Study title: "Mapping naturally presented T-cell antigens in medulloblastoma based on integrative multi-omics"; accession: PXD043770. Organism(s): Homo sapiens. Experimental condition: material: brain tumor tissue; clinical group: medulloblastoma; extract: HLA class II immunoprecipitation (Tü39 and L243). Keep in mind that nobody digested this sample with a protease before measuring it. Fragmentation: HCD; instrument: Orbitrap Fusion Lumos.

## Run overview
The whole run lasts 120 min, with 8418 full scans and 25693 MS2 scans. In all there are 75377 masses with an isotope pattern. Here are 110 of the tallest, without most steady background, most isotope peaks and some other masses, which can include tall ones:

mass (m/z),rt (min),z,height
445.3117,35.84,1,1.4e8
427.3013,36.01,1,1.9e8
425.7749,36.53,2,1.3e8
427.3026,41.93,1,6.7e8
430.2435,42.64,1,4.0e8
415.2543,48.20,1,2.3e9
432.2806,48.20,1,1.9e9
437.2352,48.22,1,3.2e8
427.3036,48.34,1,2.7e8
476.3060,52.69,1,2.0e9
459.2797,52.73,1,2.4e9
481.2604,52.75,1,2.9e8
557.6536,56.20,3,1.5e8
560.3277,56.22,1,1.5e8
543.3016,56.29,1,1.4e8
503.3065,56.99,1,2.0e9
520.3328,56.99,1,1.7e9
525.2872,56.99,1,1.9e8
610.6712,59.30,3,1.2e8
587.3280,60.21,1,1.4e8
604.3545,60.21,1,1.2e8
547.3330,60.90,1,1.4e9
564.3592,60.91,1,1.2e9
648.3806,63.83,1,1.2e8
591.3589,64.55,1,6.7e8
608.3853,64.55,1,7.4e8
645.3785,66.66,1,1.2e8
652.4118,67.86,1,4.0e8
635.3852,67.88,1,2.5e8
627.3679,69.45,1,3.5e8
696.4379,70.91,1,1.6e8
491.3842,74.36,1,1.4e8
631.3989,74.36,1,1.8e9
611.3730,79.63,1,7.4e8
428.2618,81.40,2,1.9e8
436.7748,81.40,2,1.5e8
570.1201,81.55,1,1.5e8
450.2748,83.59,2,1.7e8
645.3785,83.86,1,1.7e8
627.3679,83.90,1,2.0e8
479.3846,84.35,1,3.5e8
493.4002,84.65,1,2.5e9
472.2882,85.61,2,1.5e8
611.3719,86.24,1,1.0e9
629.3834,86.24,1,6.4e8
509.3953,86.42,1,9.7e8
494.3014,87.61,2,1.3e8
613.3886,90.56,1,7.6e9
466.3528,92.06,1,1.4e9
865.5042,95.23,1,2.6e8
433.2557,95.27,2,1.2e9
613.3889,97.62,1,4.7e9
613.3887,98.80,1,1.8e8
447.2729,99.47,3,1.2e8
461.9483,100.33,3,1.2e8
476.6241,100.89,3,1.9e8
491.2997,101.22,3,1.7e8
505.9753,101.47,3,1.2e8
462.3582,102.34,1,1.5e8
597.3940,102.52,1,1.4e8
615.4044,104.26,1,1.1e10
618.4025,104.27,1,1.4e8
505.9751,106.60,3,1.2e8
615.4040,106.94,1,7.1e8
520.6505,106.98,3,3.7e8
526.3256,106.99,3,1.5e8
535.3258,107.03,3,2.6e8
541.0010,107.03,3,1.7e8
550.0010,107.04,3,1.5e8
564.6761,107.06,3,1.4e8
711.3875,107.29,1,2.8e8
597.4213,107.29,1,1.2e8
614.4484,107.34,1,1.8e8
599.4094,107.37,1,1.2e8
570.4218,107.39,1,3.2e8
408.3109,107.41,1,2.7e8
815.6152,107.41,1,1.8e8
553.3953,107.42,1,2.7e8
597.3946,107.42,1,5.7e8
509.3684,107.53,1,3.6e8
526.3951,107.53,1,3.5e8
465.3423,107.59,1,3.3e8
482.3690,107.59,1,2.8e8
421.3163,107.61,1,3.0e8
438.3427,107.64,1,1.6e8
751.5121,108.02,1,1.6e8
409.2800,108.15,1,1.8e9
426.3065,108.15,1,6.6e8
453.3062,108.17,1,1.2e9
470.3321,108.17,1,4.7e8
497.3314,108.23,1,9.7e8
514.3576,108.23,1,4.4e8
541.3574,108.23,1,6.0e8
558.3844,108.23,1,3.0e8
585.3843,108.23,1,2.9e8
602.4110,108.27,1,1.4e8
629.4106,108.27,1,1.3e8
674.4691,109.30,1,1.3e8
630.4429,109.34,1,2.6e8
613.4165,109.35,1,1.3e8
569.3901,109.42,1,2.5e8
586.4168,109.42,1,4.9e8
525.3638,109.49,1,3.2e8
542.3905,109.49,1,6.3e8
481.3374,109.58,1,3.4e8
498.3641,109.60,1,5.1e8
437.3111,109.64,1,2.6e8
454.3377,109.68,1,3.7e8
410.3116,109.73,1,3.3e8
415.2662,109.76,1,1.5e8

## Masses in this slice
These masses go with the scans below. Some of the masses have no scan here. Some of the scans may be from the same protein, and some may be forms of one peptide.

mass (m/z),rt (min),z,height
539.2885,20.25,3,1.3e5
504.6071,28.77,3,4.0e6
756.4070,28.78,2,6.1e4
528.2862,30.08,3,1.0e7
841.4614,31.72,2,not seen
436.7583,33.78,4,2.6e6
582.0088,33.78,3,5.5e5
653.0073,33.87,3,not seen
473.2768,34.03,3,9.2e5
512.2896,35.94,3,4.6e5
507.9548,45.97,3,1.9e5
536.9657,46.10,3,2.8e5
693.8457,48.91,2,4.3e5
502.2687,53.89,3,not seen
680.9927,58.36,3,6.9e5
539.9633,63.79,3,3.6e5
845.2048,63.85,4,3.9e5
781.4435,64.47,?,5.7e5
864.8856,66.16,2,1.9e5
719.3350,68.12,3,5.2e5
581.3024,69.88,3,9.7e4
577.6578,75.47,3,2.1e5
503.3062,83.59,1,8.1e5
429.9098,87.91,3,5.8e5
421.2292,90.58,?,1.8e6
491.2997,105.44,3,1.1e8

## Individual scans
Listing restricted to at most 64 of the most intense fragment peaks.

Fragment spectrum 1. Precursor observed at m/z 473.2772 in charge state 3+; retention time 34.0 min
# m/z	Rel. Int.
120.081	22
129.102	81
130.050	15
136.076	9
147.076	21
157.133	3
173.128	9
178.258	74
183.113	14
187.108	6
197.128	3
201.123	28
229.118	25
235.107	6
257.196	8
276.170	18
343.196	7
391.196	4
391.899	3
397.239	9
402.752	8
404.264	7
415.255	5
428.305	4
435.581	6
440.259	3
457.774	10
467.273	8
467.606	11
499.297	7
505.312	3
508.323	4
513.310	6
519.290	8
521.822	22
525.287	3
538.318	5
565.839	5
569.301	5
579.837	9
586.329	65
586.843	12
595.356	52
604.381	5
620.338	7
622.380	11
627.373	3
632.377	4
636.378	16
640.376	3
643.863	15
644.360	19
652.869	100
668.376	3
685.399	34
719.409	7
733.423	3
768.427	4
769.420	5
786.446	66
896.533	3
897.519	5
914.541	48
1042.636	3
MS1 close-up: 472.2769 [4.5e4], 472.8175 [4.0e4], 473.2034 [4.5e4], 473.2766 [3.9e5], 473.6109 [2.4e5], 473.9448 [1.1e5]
Assignment: LDFKKTVSRPVQ (almost certain, 99%)
Annotation: 120.081 -> immonium F | 130.050 -> y1-NH3 | 147.076 -> y1 | 187.108 -> int(VS) | 197.128 -> int(PV) | 201.123 -> a2 | 229.118 -> b2 | 257.196 -> int(KK) | 276.170 -> int(FK) | 343.196 -> y3 | 391.196 -> int(DFK) | 397.239 -> y10 3+ | 404.264 -> int(FKK) | 435.581 -> y11 3+ | 440.259 -> int(VSRP) | 457.774 -> y8 2+ | 467.273 -> prec-H2O 3+ | 467.606 -> prec-NH3 3+ | 499.297 -> y4 | 505.312 -> int(FKKT) | 513.310 -> y9-NH3 2+ | 519.290 -> int(DFKK) | 521.822 -> y9 2+ | 538.318 -> b9 2+ | 569.301 -> y5-NH3 | 586.329 -> y5 | 586.843 -> b10 2+ | 595.356 -> y10 2+ | 604.381 -> a5 | 627.373 -> b11-H2O 2+ | 632.377 -> b5 | 636.378 -> b11 2+ | 643.863 -> y11-H2O 2+ | 644.360 -> y11-NH3 2+ | 652.869 -> y11 2+ | 668.376 -> y6-NH3 | 685.399 -> y6 | 733.423 -> b6 | 769.420 -> y7-NH3 | 786.446 -> y7 | 896.533 -> y8-H2O | 897.519 -> y8-NH3 | 914.541 -> y8 | 1042.636 -> y9

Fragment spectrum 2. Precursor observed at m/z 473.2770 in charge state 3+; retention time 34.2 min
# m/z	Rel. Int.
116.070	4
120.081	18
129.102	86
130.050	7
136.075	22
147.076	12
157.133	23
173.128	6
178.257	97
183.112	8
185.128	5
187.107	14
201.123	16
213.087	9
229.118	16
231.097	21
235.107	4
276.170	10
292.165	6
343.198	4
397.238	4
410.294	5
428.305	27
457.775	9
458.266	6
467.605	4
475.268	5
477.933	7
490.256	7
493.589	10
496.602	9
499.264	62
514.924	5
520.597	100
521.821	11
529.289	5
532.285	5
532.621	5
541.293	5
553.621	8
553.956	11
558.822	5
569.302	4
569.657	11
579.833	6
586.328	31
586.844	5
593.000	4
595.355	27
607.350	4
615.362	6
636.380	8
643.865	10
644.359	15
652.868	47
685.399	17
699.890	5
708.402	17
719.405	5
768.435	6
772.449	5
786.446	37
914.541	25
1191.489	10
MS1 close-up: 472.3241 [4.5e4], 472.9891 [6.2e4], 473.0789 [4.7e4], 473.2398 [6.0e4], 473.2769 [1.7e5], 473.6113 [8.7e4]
The same precursor as scan 1 and at about the same time. Shared peaks include that scan's y6, y7, y8, y8 2+, y9 2+, y10 2+, y10 3+ and y11 2+.
Assignment: LDFKKTVSRPVQ (almost certain, 99%)
Annotation: 120.081 -> immonium F | 130.050 -> y1-NH3 | 147.076 -> y1 | 201.123 -> a2 | 229.118 -> b2 | 343.198 -> y3 | 397.238 -> y10 3+ | 457.775 -> y8 2+ | 467.605 -> prec-NH3 3+ | 521.821 -> y9 2+ | 569.302 -> y5-NH3 | 586.328 -> y5 | 586.844 -> b10 2+ | 595.355 -> y10 2+ | 636.380 -> b11 2+ | 643.865 -> y11-H2O 2+ | 644.359 -> y11-NH3 2+ | 652.868 -> y11 2+ | 685.399 -> y6 | 768.435 -> y7-H2O | 786.446 -> y7 | 914.541 -> y8

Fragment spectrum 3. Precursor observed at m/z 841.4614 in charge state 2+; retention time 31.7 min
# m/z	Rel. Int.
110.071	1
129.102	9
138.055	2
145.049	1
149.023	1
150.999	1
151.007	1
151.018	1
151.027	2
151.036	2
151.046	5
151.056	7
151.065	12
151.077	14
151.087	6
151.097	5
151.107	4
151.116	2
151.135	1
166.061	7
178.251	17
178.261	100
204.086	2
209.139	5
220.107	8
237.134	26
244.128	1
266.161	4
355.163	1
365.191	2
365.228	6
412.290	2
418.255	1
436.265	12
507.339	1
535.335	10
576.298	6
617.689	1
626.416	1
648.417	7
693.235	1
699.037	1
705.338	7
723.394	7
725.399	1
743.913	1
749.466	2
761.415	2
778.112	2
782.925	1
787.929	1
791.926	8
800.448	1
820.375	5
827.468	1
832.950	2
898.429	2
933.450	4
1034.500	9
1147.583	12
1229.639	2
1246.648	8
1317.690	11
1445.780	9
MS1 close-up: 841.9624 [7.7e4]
Assignment: VHKAVLTIDEKGTEAA (almost certain, 99%)
Annotation: 110.071 -> immonium H | 209.139 -> a2 | 237.134 -> b2 | 266.161 -> int(HK) | 365.228 -> b3 | 412.290 -> int(KAVL) | 418.255 -> b4-H2O | 436.265 -> b4 | 507.339 -> a5 | 535.335 -> b5 | 576.298 -> y6 | 648.417 -> b6 | 705.338 -> y7 | 723.394 -> y14 2+ | 749.466 -> b7 | 761.415 -> b14 2+ | 782.925 -> y15-H2O 2+ | 787.929 -> b15-H2O 2+ | 791.926 -> y15 2+ | 820.375 -> y8 | 832.950 -> prec-NH3 2+ | 933.450 -> y9 | 1034.500 -> y10 | 1147.583 -> y11 | 1246.648 -> y12 | 1317.690 -> y13 | 1445.780 -> y14

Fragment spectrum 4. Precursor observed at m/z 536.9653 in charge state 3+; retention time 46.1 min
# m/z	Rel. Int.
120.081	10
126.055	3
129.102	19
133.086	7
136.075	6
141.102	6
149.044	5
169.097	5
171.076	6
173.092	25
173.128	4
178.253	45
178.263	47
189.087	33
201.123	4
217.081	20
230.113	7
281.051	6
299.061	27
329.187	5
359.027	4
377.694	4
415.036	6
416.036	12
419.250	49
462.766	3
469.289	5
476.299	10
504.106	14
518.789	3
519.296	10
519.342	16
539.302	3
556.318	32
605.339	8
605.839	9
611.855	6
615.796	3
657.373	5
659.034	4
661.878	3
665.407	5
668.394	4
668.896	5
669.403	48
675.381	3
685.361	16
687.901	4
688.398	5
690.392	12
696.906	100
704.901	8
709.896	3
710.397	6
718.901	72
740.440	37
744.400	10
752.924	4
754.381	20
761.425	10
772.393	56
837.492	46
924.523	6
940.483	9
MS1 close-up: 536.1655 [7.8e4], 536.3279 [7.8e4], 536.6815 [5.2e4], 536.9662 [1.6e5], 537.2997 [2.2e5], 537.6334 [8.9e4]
Assignment: SEGLRAASPALRLGGPG (almost certain, 99%)
Annotation: 141.102 -> int(PA-CO) | 169.097 -> int(PA) | 173.092 -> y2 | 189.087 -> a2 | 217.081 -> b2 | 230.113 -> y3 | 377.694 -> b8-H2O 2+ | 419.250 -> y9 2+ | 462.766 -> y10 2+ | 556.318 -> y6 | 605.339 -> b12 2+ | 605.839 -> b12 2+ M+1 | 611.855 -> y13 2+ | 661.878 -> b13 2+ | 668.394 -> y14 2+ | 668.896 -> y14 2+ M+1 | 669.403 -> y7 | 685.361 -> b7 | 687.901 -> y15-H2O 2+ | 688.398 -> y15-NH3 2+ | 690.392 -> b14 2+ | 696.906 -> y15 2+ | 709.896 -> b15-H2O 2+ | 718.901 -> b15 2+ | 740.440 -> y8 | 744.400 -> a8 | 754.381 -> b8-H2O | 761.425 -> y16 2+ | 772.393 -> b8 | 837.492 -> y9 | 924.523 -> y10 | 940.483 -> b10

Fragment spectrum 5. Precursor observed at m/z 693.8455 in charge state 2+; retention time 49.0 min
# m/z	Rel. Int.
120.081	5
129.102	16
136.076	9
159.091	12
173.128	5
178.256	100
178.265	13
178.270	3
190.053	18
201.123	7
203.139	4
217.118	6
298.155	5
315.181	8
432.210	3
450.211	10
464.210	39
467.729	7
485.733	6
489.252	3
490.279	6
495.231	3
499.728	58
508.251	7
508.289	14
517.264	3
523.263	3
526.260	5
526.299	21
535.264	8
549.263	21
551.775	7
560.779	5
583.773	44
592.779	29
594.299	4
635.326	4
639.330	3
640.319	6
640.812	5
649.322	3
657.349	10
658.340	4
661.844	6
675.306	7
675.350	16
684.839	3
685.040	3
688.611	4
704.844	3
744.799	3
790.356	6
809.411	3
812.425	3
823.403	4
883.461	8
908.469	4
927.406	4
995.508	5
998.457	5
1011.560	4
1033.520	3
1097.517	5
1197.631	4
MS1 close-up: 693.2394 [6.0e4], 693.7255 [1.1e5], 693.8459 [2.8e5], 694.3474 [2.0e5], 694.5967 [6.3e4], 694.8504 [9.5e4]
Assignment: [+42.0106]-M[+15.9949]WKASAGHAVSIA (almost certain, 99%)
Annotation: 159.091 -> immonium W | 173.128 -> int(SI-CO) | 190.053 -> b1 | 201.123 -> int(SI) | 203.139 -> y2 | 315.181 -> int(WK) | 464.210 -> b8 2+ | 499.728 -> b9 2+ | 549.263 -> b10 2+ | 583.773 -> b11-H2O 2+ | 592.779 -> b11 2+ | 640.319 -> b12-H2O 2+ | 640.812 -> b12-NH3 2+ | 649.322 -> b12 2+ | 661.844 -> prec-CH4SO 2+ | 684.839 -> prec-H2O 2+ | 790.356 -> b7 | 812.425 -> y9 | 883.461 -> y10 | 927.406 -> b8 | 998.457 -> b9 | 1011.560 -> y11 | 1033.520 -> b10-CH4SO | 1097.517 -> b10 | 1197.631 -> y12

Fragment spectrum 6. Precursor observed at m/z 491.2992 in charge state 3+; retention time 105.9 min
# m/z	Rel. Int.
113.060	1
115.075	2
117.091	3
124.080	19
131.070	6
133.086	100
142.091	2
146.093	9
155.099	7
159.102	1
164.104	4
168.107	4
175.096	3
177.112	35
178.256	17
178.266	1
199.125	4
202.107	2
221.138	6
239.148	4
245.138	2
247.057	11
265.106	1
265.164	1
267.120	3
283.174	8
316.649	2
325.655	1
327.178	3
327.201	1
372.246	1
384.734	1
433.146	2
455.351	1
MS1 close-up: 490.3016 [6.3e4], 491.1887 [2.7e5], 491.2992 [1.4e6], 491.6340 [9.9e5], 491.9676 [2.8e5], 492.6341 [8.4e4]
Assignment: no peptide assigned

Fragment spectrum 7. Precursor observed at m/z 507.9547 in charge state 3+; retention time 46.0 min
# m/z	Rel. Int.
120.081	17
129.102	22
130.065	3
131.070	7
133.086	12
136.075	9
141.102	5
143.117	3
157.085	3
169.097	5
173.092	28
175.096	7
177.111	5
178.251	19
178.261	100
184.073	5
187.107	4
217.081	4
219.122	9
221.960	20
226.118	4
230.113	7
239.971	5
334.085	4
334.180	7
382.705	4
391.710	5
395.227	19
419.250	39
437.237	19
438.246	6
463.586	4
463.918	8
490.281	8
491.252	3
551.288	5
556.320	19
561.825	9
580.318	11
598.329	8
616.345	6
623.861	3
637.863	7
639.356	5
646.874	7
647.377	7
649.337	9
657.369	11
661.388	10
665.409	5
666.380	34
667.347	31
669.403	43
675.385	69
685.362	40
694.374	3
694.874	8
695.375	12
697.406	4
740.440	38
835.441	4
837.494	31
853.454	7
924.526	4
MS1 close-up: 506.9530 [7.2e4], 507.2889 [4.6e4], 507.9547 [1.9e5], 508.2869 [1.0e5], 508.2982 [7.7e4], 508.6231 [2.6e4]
Compared with scan 4, this peptide measures about 87.03 Da lighter. The peaks in common include that scan's y2, y3, y6, y7, y8, y9, y9 2+ and y10. Shifted by that mass, divided by the ion's charge: scan 4's b7 to 598.329 (b6 here), b8 to 685.362 (b7 here), b10 to 853.454 (b9 here), b12 2+ to 561.825 (b11 2+ here), b14 2+ to 646.874 (b13 2+ here).
Assignment: EGLRAASPALRLGGPG (almost certain, 99%)
Annotation: 141.102 -> int(PA-CO) | 169.097 -> int(PA) | 173.092 -> y2 | 230.113 -> y3 | 334.180 -> b7-H2O 2+ | 382.705 -> b8-H2O 2+ | 391.710 -> b8 2+ | 419.250 -> y9 2+ | 438.246 -> b4-H2O | 556.320 -> y6 | 561.825 -> b11 2+ | 580.318 -> b6-H2O | 598.329 -> b6 | 637.863 -> b13-H2O 2+ | 646.874 -> b13 2+ | 647.377 -> b13 2+ M+1 | 657.369 -> a7 | 666.380 -> b14-H2O 2+ | 667.347 -> b7-H2O | 669.403 -> y7 | 675.385 -> b14 2+ | 685.362 -> b7 | 740.440 -> y8 | 835.441 -> b9-H2O | 837.494 -> y9 | 853.454 -> b9 | 924.526 -> y10

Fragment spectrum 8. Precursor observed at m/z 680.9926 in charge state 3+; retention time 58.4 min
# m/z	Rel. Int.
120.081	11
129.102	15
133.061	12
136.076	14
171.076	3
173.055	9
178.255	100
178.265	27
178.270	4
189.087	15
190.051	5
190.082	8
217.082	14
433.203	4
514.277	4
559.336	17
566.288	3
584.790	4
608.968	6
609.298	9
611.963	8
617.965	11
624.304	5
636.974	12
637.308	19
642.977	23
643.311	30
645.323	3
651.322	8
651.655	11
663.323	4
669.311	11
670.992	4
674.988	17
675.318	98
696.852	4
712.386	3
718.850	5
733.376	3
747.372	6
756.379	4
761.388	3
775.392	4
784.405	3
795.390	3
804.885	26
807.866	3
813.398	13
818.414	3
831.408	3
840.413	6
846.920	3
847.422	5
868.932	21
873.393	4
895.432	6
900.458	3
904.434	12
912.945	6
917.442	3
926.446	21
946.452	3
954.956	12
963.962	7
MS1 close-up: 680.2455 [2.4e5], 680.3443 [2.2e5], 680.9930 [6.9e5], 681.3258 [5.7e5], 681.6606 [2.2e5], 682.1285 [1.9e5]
Assignment: SEEEIREAFRVFDKDGN (almost certain, 99%)
Annotation: 120.081 -> immonium F | 133.061 -> y1 | 173.055 -> y2-NH3 | 189.087 -> a2 | 190.082 -> y2 | 217.082 -> b2 | 433.203 -> y4 | 584.790 -> y10 2+ | 608.968 -> y15 3+ | 609.298 -> y15 3+ M+1 | 624.304 -> b10 2+ | 674.988 -> prec-H2O 3+ | 675.318 -> prec-NH3 3+ | 718.850 -> y12-NH3 2+ | 747.372 -> b12 2+ | 775.392 -> y13-NH3 2+ | 804.885 -> b13 2+ | 868.932 -> b14 2+ | 873.393 -> b7 | 904.434 -> y15-NH3 2+ | 912.945 -> y15 2+ | 917.442 -> b15-H2O 2+ | 926.446 -> b15 2+ | 954.956 -> b16 2+

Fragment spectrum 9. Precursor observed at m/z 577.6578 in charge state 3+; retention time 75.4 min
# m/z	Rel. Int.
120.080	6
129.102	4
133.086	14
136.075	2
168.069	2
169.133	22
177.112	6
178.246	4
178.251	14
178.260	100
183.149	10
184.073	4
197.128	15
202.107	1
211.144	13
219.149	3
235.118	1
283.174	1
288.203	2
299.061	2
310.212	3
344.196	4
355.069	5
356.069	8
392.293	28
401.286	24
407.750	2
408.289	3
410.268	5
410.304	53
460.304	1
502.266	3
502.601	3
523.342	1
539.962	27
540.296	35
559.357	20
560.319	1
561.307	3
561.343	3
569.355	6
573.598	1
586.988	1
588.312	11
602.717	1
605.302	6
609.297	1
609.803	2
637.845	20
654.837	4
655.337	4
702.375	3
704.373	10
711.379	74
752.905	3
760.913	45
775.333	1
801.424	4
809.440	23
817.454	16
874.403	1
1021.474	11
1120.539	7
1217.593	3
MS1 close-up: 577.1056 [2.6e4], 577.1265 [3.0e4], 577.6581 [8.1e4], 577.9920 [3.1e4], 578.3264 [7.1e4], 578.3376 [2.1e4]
Assignment: LPVFVSRDPGFDLRL (almost certain, 99%)
Annotation: 120.080 -> immonium F | 183.149 -> a2 | 211.144 -> b2 | 288.203 -> y2 | 310.212 -> b3 | 344.196 -> int(PVF) | 401.286 -> y3 | 539.962 -> y14 3+ | 540.296 -> y14 3+ M+1 | 588.312 -> y10 2+ | 637.845 -> y11 2+ | 702.375 -> y12-H2O 2+ | 711.379 -> y12 2+ | 760.913 -> y13 2+ | 809.440 -> y14 2+ | 817.454 -> y7

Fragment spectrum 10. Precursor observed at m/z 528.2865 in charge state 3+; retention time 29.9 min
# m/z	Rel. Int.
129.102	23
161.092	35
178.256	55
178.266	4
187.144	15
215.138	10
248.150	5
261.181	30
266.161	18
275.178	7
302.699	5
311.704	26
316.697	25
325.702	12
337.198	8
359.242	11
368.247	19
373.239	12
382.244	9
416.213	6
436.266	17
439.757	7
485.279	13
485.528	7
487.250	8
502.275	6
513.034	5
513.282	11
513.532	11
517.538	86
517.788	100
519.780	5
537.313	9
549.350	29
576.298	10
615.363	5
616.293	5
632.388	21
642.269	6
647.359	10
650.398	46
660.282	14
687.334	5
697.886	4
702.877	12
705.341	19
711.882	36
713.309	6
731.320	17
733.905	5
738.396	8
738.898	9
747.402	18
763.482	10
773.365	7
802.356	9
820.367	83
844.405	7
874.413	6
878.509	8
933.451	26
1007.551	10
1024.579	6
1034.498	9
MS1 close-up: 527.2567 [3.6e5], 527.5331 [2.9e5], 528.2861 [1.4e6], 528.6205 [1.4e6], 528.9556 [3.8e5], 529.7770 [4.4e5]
Relative to scan 3, the neutral mass is about 99.07 Da lighter. Shared peaks include that scan's y6, y7, y8, y9 and y10. Moved by the same mass: scan 3's b3 to 266.161 (b2 here), b4 to 337.198 (b3 here), b5 to 436.266 (b4 here), b6 to 549.350 (b5 here), b7 to 650.398 (b6 here).
Assignment: HKAVLTIDEKGTEAA (almost certain, 99%)
Annotation: 161.092 -> y2 | 187.144 -> int(LT-CO) | 215.138 -> int(LT) | 248.150 -> b2-H2O | 266.161 -> b2 | 275.178 -> b5 2+ | 316.697 -> b6-H2O 2+ | 325.702 -> b6 2+ | 337.198 -> b3 | 373.239 -> b7-H2O 2+ | 382.244 -> b7 2+ | 416.213 -> int(EKGT) | 436.266 -> b4 | 439.757 -> b8 2+ | 549.350 -> b5 | 576.298 -> y6 | 632.388 -> b6-H2O | 647.359 -> b12 2+ | 650.398 -> b6 | 687.334 -> y7-H2O | 702.877 -> b13-H2O 2+ | 705.341 -> y7 | 711.882 -> b13 2+ | 738.396 -> b14-H2O 2+ | 738.898 -> b14-H2O 2+ M+1 | 747.402 -> b14 2+ | 763.482 -> b7 | 802.356 -> y8-H2O | 820.367 -> y8 | 878.509 -> b8 | 933.451 -> y9 | 1007.551 -> b9 | 1034.498 -> y10

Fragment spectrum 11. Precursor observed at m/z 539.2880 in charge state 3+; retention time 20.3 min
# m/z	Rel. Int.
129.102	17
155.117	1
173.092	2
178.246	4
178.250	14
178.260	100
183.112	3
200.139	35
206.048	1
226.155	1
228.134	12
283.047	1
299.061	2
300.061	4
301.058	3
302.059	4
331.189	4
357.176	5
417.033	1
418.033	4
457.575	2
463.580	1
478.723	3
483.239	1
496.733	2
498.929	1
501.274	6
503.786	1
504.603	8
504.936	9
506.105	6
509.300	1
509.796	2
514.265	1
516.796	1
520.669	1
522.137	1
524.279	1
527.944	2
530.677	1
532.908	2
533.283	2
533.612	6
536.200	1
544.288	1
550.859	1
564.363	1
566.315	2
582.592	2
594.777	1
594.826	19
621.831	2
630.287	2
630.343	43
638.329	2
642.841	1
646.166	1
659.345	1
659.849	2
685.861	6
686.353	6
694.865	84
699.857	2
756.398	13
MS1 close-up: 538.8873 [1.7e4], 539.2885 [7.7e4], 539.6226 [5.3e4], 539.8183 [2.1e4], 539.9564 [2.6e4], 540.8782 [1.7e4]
Assignment: NLEAGNVKETRASRA (almost certain, 99%)
Annotation: 200.139 -> a2 | 228.134 -> b2 | 331.189 -> y6 2+ | 357.176 -> b3 | 463.580 -> y13 3+ | 501.274 -> y14 3+ | 509.300 -> y9 2+ | 533.283 -> prec-H2O 3+ | 533.612 -> prec-NH3 3+ | 566.315 -> y10 2+ | 594.826 -> y11 2+ | 621.831 -> y12-NH3 2+ | 630.343 -> y12 2+ | 685.861 -> b13 2+ | 686.353 -> y13-NH3 2+ | 694.865 -> y13 2+

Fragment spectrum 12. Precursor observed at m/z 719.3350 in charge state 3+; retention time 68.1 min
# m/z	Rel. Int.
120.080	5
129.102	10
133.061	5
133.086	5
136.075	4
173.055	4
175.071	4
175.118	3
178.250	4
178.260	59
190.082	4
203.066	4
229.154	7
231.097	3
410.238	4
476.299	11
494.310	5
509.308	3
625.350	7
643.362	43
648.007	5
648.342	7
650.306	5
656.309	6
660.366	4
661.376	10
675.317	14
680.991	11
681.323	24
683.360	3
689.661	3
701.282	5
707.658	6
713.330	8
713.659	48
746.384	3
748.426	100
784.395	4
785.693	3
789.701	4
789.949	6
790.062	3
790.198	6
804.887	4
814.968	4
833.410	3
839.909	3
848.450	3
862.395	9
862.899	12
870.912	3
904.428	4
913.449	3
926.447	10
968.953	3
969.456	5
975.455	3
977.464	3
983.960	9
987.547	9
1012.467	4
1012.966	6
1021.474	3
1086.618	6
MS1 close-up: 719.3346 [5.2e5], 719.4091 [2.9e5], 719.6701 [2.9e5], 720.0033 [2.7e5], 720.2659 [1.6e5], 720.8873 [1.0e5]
Compared with scan 8, this peptide measures about 115.03 Da heavier. Shared peaks include that scan's y1 and y2. Shifted by that mass, divided by the ion's charge: that scan's b12 2+ to 804.887 (b13 2+ here), b13 2+ to 862.395 (b14 2+ here), b14 2+ to 926.447 (b15 2+ here), b15 2+ to 983.960 (b16 2+ here), b16 2+ to 1012.467 (b17 2+ here).
Assignment: DSEEEIREAFRVFDKDGN (highly likely, 90%)
Annotation: 120.080 -> immonium F | 133.061 -> y1 | 173.055 -> y2-NH3 | 175.071 -> a2 | 190.082 -> y2 | 203.066 -> b2 | 680.991 -> y17 3+ | 681.323 -> y17 3+ M+1 | 713.330 -> prec-H2O 3+ | 713.659 -> prec-NH3 3+ | 804.887 -> b13 2+ | 839.909 -> y14-NH3 2+ | 862.395 -> b14 2+ | 862.899 -> b14 2+ M+1 | 904.428 -> y15-NH3 2+ | 926.447 -> b15 2+ | 968.953 -> y16-NH3 2+ | 969.456 -> y16-NH3 2+ M+1 | 975.455 -> b16-NH3 2+ | 977.464 -> y16 2+ | 983.960 -> b16 2+ | 1012.467 -> b17 2+ | 1012.966 -> b17 2+ M+1

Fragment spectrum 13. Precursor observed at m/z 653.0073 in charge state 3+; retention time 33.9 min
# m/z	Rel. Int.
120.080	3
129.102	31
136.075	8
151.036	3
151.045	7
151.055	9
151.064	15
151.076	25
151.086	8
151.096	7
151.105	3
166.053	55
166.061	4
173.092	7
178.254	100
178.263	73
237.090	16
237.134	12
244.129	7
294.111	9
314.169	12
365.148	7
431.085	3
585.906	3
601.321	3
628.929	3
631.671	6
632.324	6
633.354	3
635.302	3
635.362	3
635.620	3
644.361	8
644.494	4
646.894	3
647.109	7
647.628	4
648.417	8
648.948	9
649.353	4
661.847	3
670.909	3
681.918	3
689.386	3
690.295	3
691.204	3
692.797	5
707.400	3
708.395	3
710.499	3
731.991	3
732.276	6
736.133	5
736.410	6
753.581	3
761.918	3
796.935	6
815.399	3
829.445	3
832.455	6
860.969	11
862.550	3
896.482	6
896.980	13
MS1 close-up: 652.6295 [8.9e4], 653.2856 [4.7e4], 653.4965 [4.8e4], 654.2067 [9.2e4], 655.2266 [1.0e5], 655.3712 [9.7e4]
Assignment: VHKAVLTIDEKGTEAAGAM[+15.9949] (highly likely, 90%)
Annotation: 166.053 -> y1 | 173.092 -> y2-CH4SO | 237.090 -> y2 | 237.134 -> b2 | 294.111 -> y3 | 365.148 -> y4 | 631.671 -> prec-CH4SO 3+ | 648.417 -> b6 | 796.935 -> b15 2+ | 832.455 -> b16 2+ | 860.969 -> b17 2+ | 862.550 -> b8 | 896.482 -> b18 2+ | 896.980 -> b18 2+ M+1

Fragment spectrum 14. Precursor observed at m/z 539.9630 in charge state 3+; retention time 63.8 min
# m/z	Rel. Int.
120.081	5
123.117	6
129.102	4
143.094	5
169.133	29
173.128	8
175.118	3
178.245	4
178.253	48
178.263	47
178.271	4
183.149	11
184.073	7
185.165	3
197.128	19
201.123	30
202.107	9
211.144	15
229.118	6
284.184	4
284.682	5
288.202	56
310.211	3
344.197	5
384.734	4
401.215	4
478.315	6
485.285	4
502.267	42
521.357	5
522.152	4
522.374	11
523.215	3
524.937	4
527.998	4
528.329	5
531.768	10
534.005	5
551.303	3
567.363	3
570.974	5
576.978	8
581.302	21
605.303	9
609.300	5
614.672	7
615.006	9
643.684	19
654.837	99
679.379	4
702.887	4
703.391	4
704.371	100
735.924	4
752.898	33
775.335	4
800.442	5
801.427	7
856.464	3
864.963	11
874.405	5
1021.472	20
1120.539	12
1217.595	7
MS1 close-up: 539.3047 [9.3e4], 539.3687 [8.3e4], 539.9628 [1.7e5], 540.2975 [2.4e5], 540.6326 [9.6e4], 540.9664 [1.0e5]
Against scan 9, this peptide measures about 113.08 Da lighter. The peaks in common include scan 9's b2 and b3. Shifted by that mass, divided by the ion's charge: that scan's y2 to 175.118 (y1 here), y3 to 288.202 (y2 here), y7 to 704.371 (y6 here), y10 2+ to 531.768 (y9 2+ here), y11 2+ to 581.302 (y10 2+ here).
Assignment: LPVFVSRDPGFDLR (almost certain, 99%)
Annotation: 120.081 -> immonium F | 169.133 -> int(PV-CO) | 175.118 -> y1 | 183.149 -> a2 | 197.128 -> int(PV) | 201.123 -> int(DL-CO) | 211.144 -> b2 | 229.118 -> int(DL) | 288.202 -> y2 | 310.211 -> b3 | 344.197 -> int(PVF) | 502.267 -> y13 3+ | 531.768 -> y9 2+ | 581.302 -> y10 2+ | 654.837 -> y11 2+ | 704.371 -> y6 | 752.898 -> y13 2+

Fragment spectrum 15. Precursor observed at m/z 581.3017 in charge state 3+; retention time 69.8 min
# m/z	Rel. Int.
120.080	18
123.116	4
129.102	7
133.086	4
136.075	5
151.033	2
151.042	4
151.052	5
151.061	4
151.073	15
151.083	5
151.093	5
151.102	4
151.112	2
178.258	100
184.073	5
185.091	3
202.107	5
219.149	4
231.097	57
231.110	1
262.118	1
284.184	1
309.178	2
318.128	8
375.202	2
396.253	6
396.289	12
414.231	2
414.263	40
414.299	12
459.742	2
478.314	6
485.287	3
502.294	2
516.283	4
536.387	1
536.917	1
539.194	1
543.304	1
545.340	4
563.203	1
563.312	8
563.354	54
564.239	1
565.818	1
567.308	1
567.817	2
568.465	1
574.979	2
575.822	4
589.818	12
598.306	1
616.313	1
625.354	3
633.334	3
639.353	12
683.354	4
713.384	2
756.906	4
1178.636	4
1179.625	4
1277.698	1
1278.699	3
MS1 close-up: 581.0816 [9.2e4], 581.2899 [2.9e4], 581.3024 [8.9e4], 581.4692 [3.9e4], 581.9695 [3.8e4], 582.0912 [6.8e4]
Assignment: SRKPSTFNLFVFSPD (highly likely, 90%)
Annotation: 120.080 -> immonium F | 231.097 -> y2 | 318.128 -> y3 | 375.202 -> int(FNL) | 414.231 -> int(KPST) | 459.742 -> b8 2+ | 516.283 -> b9 2+ | 589.818 -> b10 2+ | 639.353 -> b11 2+ | 1178.636 -> b10 | 1277.698 -> b11

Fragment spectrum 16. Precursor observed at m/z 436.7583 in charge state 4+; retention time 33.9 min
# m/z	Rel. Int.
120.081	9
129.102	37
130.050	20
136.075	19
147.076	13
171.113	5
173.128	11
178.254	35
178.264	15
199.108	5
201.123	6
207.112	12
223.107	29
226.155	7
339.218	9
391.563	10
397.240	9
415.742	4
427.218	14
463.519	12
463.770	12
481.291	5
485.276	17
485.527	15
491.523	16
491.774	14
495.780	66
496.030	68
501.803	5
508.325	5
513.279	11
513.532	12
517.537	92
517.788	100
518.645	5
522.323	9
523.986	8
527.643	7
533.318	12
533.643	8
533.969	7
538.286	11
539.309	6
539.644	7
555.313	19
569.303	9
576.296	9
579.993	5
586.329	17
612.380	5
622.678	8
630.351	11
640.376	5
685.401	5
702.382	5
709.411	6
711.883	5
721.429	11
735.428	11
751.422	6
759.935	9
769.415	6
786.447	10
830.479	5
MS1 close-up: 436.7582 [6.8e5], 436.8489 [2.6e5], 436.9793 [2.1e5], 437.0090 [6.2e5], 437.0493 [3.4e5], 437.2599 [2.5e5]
Compared with scan 1, this peptide measures about 326.19 Da heavier. Shared peaks include scan 1's y1, y5, y6, y7 and y10 3+. Shifted by that mass: scan 1's b2 to 555.313 (b5 here).
Assignment: KPTLDFKKTVSRPVQ (almost certain, 99%)
Annotation: 120.081 -> immonium F | 130.050 -> y1-NH3 | 147.076 -> y1 | 226.155 -> b2 | 397.240 -> y10 3+ | 415.742 -> b7 2+ | 481.291 -> y4-H2O | 533.318 -> b14 3+ | 538.286 -> b5-NH3 | 539.309 -> y14 3+ | 539.644 -> y14 3+ M+1 | 555.313 -> b5 | 569.303 -> y5-NH3 | 586.329 -> y5 | 685.401 -> y6 | 702.382 -> b6 | 709.411 -> y12 2+ | 751.422 -> y13-NH3 2+ | 759.935 -> y13 2+ | 769.415 -> y7-NH3 | 786.447 -> y7 | 830.479 -> b7

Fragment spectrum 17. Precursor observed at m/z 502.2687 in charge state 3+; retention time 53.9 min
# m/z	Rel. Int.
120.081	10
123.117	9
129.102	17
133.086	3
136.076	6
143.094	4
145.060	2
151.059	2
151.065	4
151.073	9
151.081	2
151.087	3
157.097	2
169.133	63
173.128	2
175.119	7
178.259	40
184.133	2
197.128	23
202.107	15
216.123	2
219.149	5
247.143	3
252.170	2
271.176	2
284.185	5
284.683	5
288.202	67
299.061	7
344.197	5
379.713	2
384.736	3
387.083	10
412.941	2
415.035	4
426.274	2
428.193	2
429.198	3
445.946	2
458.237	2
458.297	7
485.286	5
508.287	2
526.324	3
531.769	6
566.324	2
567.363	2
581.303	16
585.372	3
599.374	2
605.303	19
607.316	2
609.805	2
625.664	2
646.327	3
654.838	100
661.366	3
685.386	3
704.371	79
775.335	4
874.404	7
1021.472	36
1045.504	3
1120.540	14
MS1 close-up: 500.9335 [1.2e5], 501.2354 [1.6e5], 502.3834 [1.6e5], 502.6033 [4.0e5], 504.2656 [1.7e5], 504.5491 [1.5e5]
Compared with scan 14, the neutral mass is about 113.08 Da lighter. The peaks in common include scan 14's y1, y2, y6, y9 2+, y10 2+ and y11 2+. Moved by the same mass: that scan's b3 to 197.128 (b2 here).
Assignment: PVFVSRDPGFDLR (almost certain, 99%)
Annotation: 120.081 -> immonium F | 169.133 -> a2 | 175.119 -> y1 | 197.128 -> b2 | 219.149 -> int(VF-CO) | 247.143 -> int(VF) | 271.176 -> y2-NH3 | 288.202 -> y2 | 344.197 -> b3 | 458.237 -> int(VSRD) | 531.769 -> y9 2+ | 581.303 -> y10 2+ | 607.316 -> y5 | 646.327 -> y11-NH3 2+ | 654.838 -> y11 2+ | 704.371 -> y6 | 1045.504 -> y9-NH3

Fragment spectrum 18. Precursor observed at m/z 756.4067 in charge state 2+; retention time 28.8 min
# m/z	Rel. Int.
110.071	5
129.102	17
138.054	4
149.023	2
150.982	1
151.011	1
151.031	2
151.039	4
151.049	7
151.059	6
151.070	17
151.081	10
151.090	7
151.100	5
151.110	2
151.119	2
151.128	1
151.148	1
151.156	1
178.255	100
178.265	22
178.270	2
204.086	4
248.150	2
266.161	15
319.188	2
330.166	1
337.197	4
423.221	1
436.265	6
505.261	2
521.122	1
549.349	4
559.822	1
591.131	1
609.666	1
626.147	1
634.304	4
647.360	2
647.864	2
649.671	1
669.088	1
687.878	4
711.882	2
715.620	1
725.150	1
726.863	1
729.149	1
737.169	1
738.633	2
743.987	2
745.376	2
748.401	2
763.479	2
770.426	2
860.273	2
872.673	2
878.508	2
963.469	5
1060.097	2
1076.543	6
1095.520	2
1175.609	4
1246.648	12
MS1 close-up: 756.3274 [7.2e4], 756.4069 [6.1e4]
Against scan 10, this peptide measures about 71.04 Da lighter. Recurring here: that scan's b2, b3, b4, b5, b7, b8, b12 2+ and b13 2+. Moved by the same mass: scan 10's y6 to 505.261 (y5 here), y7 to 634.304 (y6 here), y10 to 963.469 (y9 here).
Assignment: HKAVLTIDEKGTEA (almost certain, 99%)
Annotation: 110.071 -> immonium H | 248.150 -> b2-H2O | 266.161 -> b2 | 319.188 -> b3-H2O | 330.166 -> int(TID) | 337.197 -> b3 | 436.265 -> b4 | 505.261 -> y5 | 549.349 -> b5 | 634.304 -> y6 | 647.360 -> b12 2+ | 647.864 -> b12 2+ M+1 | 687.878 -> y13 2+ | 711.882 -> b13 2+ | 763.479 -> b7 | 878.508 -> b8 | 963.469 -> y9 | 1076.543 -> y10 | 1175.609 -> y11 | 1246.648 -> y12

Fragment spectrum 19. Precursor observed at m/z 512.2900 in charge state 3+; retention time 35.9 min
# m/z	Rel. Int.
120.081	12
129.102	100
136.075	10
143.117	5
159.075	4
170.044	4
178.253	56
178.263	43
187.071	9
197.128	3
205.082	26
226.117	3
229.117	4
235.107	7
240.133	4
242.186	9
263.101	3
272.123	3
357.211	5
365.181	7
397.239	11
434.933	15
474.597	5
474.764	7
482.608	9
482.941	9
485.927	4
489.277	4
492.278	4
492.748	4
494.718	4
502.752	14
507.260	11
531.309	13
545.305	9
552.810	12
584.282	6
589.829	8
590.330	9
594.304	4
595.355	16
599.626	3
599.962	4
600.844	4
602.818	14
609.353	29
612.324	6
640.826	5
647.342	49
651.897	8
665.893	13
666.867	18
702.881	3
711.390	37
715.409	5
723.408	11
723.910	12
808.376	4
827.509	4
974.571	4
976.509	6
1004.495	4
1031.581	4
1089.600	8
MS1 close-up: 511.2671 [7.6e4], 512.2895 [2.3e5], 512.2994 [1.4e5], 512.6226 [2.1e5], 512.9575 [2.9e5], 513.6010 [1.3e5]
Assignment: LKDFSTKRQIIDA (almost certain, 99%)
Annotation: 120.081 -> immonium F | 187.071 -> y2-H2O | 205.082 -> y2 | 242.186 -> b2 | 357.211 -> b3 | 474.597 -> y12 3+ | 552.810 -> b9 2+ | 589.829 -> y10 2+ | 590.330 -> y10 2+ M+1 | 600.844 -> b10-NH3 2+ | 609.353 -> b10 2+ | 647.342 -> y11 2+ | 665.893 -> b11 2+ | 702.881 -> y12-NH3 2+ | 711.390 -> y12 2+ | 715.409 -> y6 | 723.408 -> b12 2+ | 723.910 -> b12 2+ M+1 | 1031.581 -> y9

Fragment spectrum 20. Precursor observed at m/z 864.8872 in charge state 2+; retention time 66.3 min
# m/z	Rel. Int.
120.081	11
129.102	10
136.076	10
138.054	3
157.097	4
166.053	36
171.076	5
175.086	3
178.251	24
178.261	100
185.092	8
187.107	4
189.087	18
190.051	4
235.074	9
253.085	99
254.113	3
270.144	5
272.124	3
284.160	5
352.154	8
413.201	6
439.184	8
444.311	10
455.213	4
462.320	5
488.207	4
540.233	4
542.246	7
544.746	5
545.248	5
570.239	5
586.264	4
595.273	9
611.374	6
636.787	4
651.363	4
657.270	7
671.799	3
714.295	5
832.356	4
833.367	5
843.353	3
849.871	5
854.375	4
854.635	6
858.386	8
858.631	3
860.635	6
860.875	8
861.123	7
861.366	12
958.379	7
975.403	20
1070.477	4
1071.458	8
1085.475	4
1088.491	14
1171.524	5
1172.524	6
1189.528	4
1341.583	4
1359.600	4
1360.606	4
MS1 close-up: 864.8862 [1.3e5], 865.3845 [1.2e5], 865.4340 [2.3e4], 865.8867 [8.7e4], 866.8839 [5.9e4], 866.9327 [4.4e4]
Assignment: SPVEEDGFNLTTSVSM[+15.9949] (almost certain, 99%)
Annotation: 120.081 -> immonium F | 157.097 -> a2 | 166.053 -> y1 | 185.092 -> b2 | 187.107 -> int(SV) | 189.087 -> y2-CH4SO | 235.074 -> y2-H2O | 253.085 -> y2 | 284.160 -> b3 | 352.154 -> y3 | 413.201 -> b4 | 439.184 -> y4 | 455.213 -> int(PVEE) | 540.233 -> y5 | 542.246 -> b5 | 570.239 -> int(PVEED) | 657.270 -> b6 | 714.295 -> b7 | 833.367 -> a8 | 843.353 -> b8-H2O | 861.366 -> b8 | 958.379 -> b9-NH3 | 975.403 -> b9 | 1070.477 -> b10-H2O | 1071.458 -> b10-NH3 | 1088.491 -> b10 | 1171.524 -> b11-H2O | 1172.524 -> b11-H2O M+1 | 1189.528 -> b11 | 1359.600 -> b13-H2O | 1360.606 -> b13-H2O M+1

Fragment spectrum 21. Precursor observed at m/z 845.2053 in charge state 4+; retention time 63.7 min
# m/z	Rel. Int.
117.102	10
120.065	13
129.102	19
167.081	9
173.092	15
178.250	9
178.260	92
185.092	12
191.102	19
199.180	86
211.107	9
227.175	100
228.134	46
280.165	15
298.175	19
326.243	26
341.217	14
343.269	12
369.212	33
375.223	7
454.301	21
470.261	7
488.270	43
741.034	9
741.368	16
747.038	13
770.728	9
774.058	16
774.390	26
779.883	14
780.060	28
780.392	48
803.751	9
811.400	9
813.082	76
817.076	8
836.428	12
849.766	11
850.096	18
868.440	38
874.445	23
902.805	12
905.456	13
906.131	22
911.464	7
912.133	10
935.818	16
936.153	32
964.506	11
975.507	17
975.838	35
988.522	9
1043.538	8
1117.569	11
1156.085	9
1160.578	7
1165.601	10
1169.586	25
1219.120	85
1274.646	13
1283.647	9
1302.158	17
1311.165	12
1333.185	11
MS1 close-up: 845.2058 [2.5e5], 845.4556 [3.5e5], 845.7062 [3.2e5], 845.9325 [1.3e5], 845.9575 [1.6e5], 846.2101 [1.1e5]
Assignment: unassigned

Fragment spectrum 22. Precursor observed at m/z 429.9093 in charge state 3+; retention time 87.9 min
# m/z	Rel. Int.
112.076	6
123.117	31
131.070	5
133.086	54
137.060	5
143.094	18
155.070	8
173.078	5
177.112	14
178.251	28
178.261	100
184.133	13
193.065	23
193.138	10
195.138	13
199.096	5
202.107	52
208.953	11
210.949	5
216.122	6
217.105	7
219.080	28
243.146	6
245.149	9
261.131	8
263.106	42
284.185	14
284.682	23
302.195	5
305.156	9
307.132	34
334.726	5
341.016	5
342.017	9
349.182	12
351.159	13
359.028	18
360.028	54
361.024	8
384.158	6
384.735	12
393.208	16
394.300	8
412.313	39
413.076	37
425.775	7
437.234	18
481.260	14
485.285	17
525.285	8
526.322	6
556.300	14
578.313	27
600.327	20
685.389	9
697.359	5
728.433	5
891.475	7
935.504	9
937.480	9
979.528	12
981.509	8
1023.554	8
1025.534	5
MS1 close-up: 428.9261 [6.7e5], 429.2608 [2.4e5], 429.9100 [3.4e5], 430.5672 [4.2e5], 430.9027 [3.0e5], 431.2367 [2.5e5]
Assignment: unassigned

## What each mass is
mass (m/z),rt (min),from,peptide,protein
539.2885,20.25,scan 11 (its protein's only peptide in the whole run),NLEAGNVKETRASRA,FBN1 (rests on one peptide)
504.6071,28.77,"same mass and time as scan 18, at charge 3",HKAVLTIDEKGTEA,SERPINA1
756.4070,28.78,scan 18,HKAVLTIDEKGTEA,SERPINA1
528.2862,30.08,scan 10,HKAVLTIDEKGTEAA,SERPINA1
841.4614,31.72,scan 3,VHKAVLTIDEKGTEAA,SERPINA1
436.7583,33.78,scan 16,KPTLDFKKTVSRPVQ,HMCN1
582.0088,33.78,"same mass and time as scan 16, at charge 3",KPTLDFKKTVSRPVQ,HMCN1
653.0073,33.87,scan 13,VHKAVLTIDEKGTEAAGAM[+15.9949],SERPINA1
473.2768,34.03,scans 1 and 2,LDFKKTVSRPVQ,HMCN1
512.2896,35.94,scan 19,LKDFSTKRQIIDA,COL6A3
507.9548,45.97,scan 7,EGLRAASPALRLGGPG,IDUA
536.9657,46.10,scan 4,SEGLRAASPALRLGGPG,IDUA
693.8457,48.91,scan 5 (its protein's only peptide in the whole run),[+42.0106]-M[+15.9949]WKASAGHAVSIA,CTTN (rests on one peptide)
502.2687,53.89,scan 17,PVFVSRDPGFDLR,C11orf54
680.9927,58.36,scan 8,SEEEIREAFRVFDKDGN,CALM1
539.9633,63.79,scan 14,LPVFVSRDPGFDLR,C11orf54
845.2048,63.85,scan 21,not assigned,-
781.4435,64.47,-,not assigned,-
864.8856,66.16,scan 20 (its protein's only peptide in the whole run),SPVEEDGFNLTTSVSM[+15.9949],ABCA1 (rests on one peptide)
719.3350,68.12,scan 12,DSEEEIREAFRVFDKDGN,CALM1
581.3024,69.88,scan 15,SRKPSTFNLFVFSPD,IDUA
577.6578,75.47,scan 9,LPVFVSRDPGFDLRL,C11orf54
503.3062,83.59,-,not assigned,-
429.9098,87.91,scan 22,not assigned,-
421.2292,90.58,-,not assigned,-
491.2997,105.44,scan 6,"likely an ethoxylated polymer, one of a series with steps of C2H4O",-

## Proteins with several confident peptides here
- Scans 1, 2 and 16: 2 peptides of Hemicentin-1 (HMCN1, Q96RW7). These scans cover residues 326-340 of its 5635 residues.
- Scans 3, 10, 13 and 18: 4 peptides of Alpha-1-antitrypsin (SERPINA1, P01009). These scans cover residues 357-375 of its 418 residues.
- Scans 4, 7 and 15: 3 peptides of Alpha-L-iduronidase (IDUA, P35475). These scans cover residues 206-222 and 596-610 of its 653 residues.
- Scans 8 and 12: 2 peptides of Calmodulin-1 (CALM1, P0DP23). These scans cover residues 81-98 of its 149 residues.
- Scans 9, 14 and 17: 3 peptides of Ester hydrolase C11orf54 (C11orf54, Q9H0W9). These scans cover residues 250-264 of its 315 residues.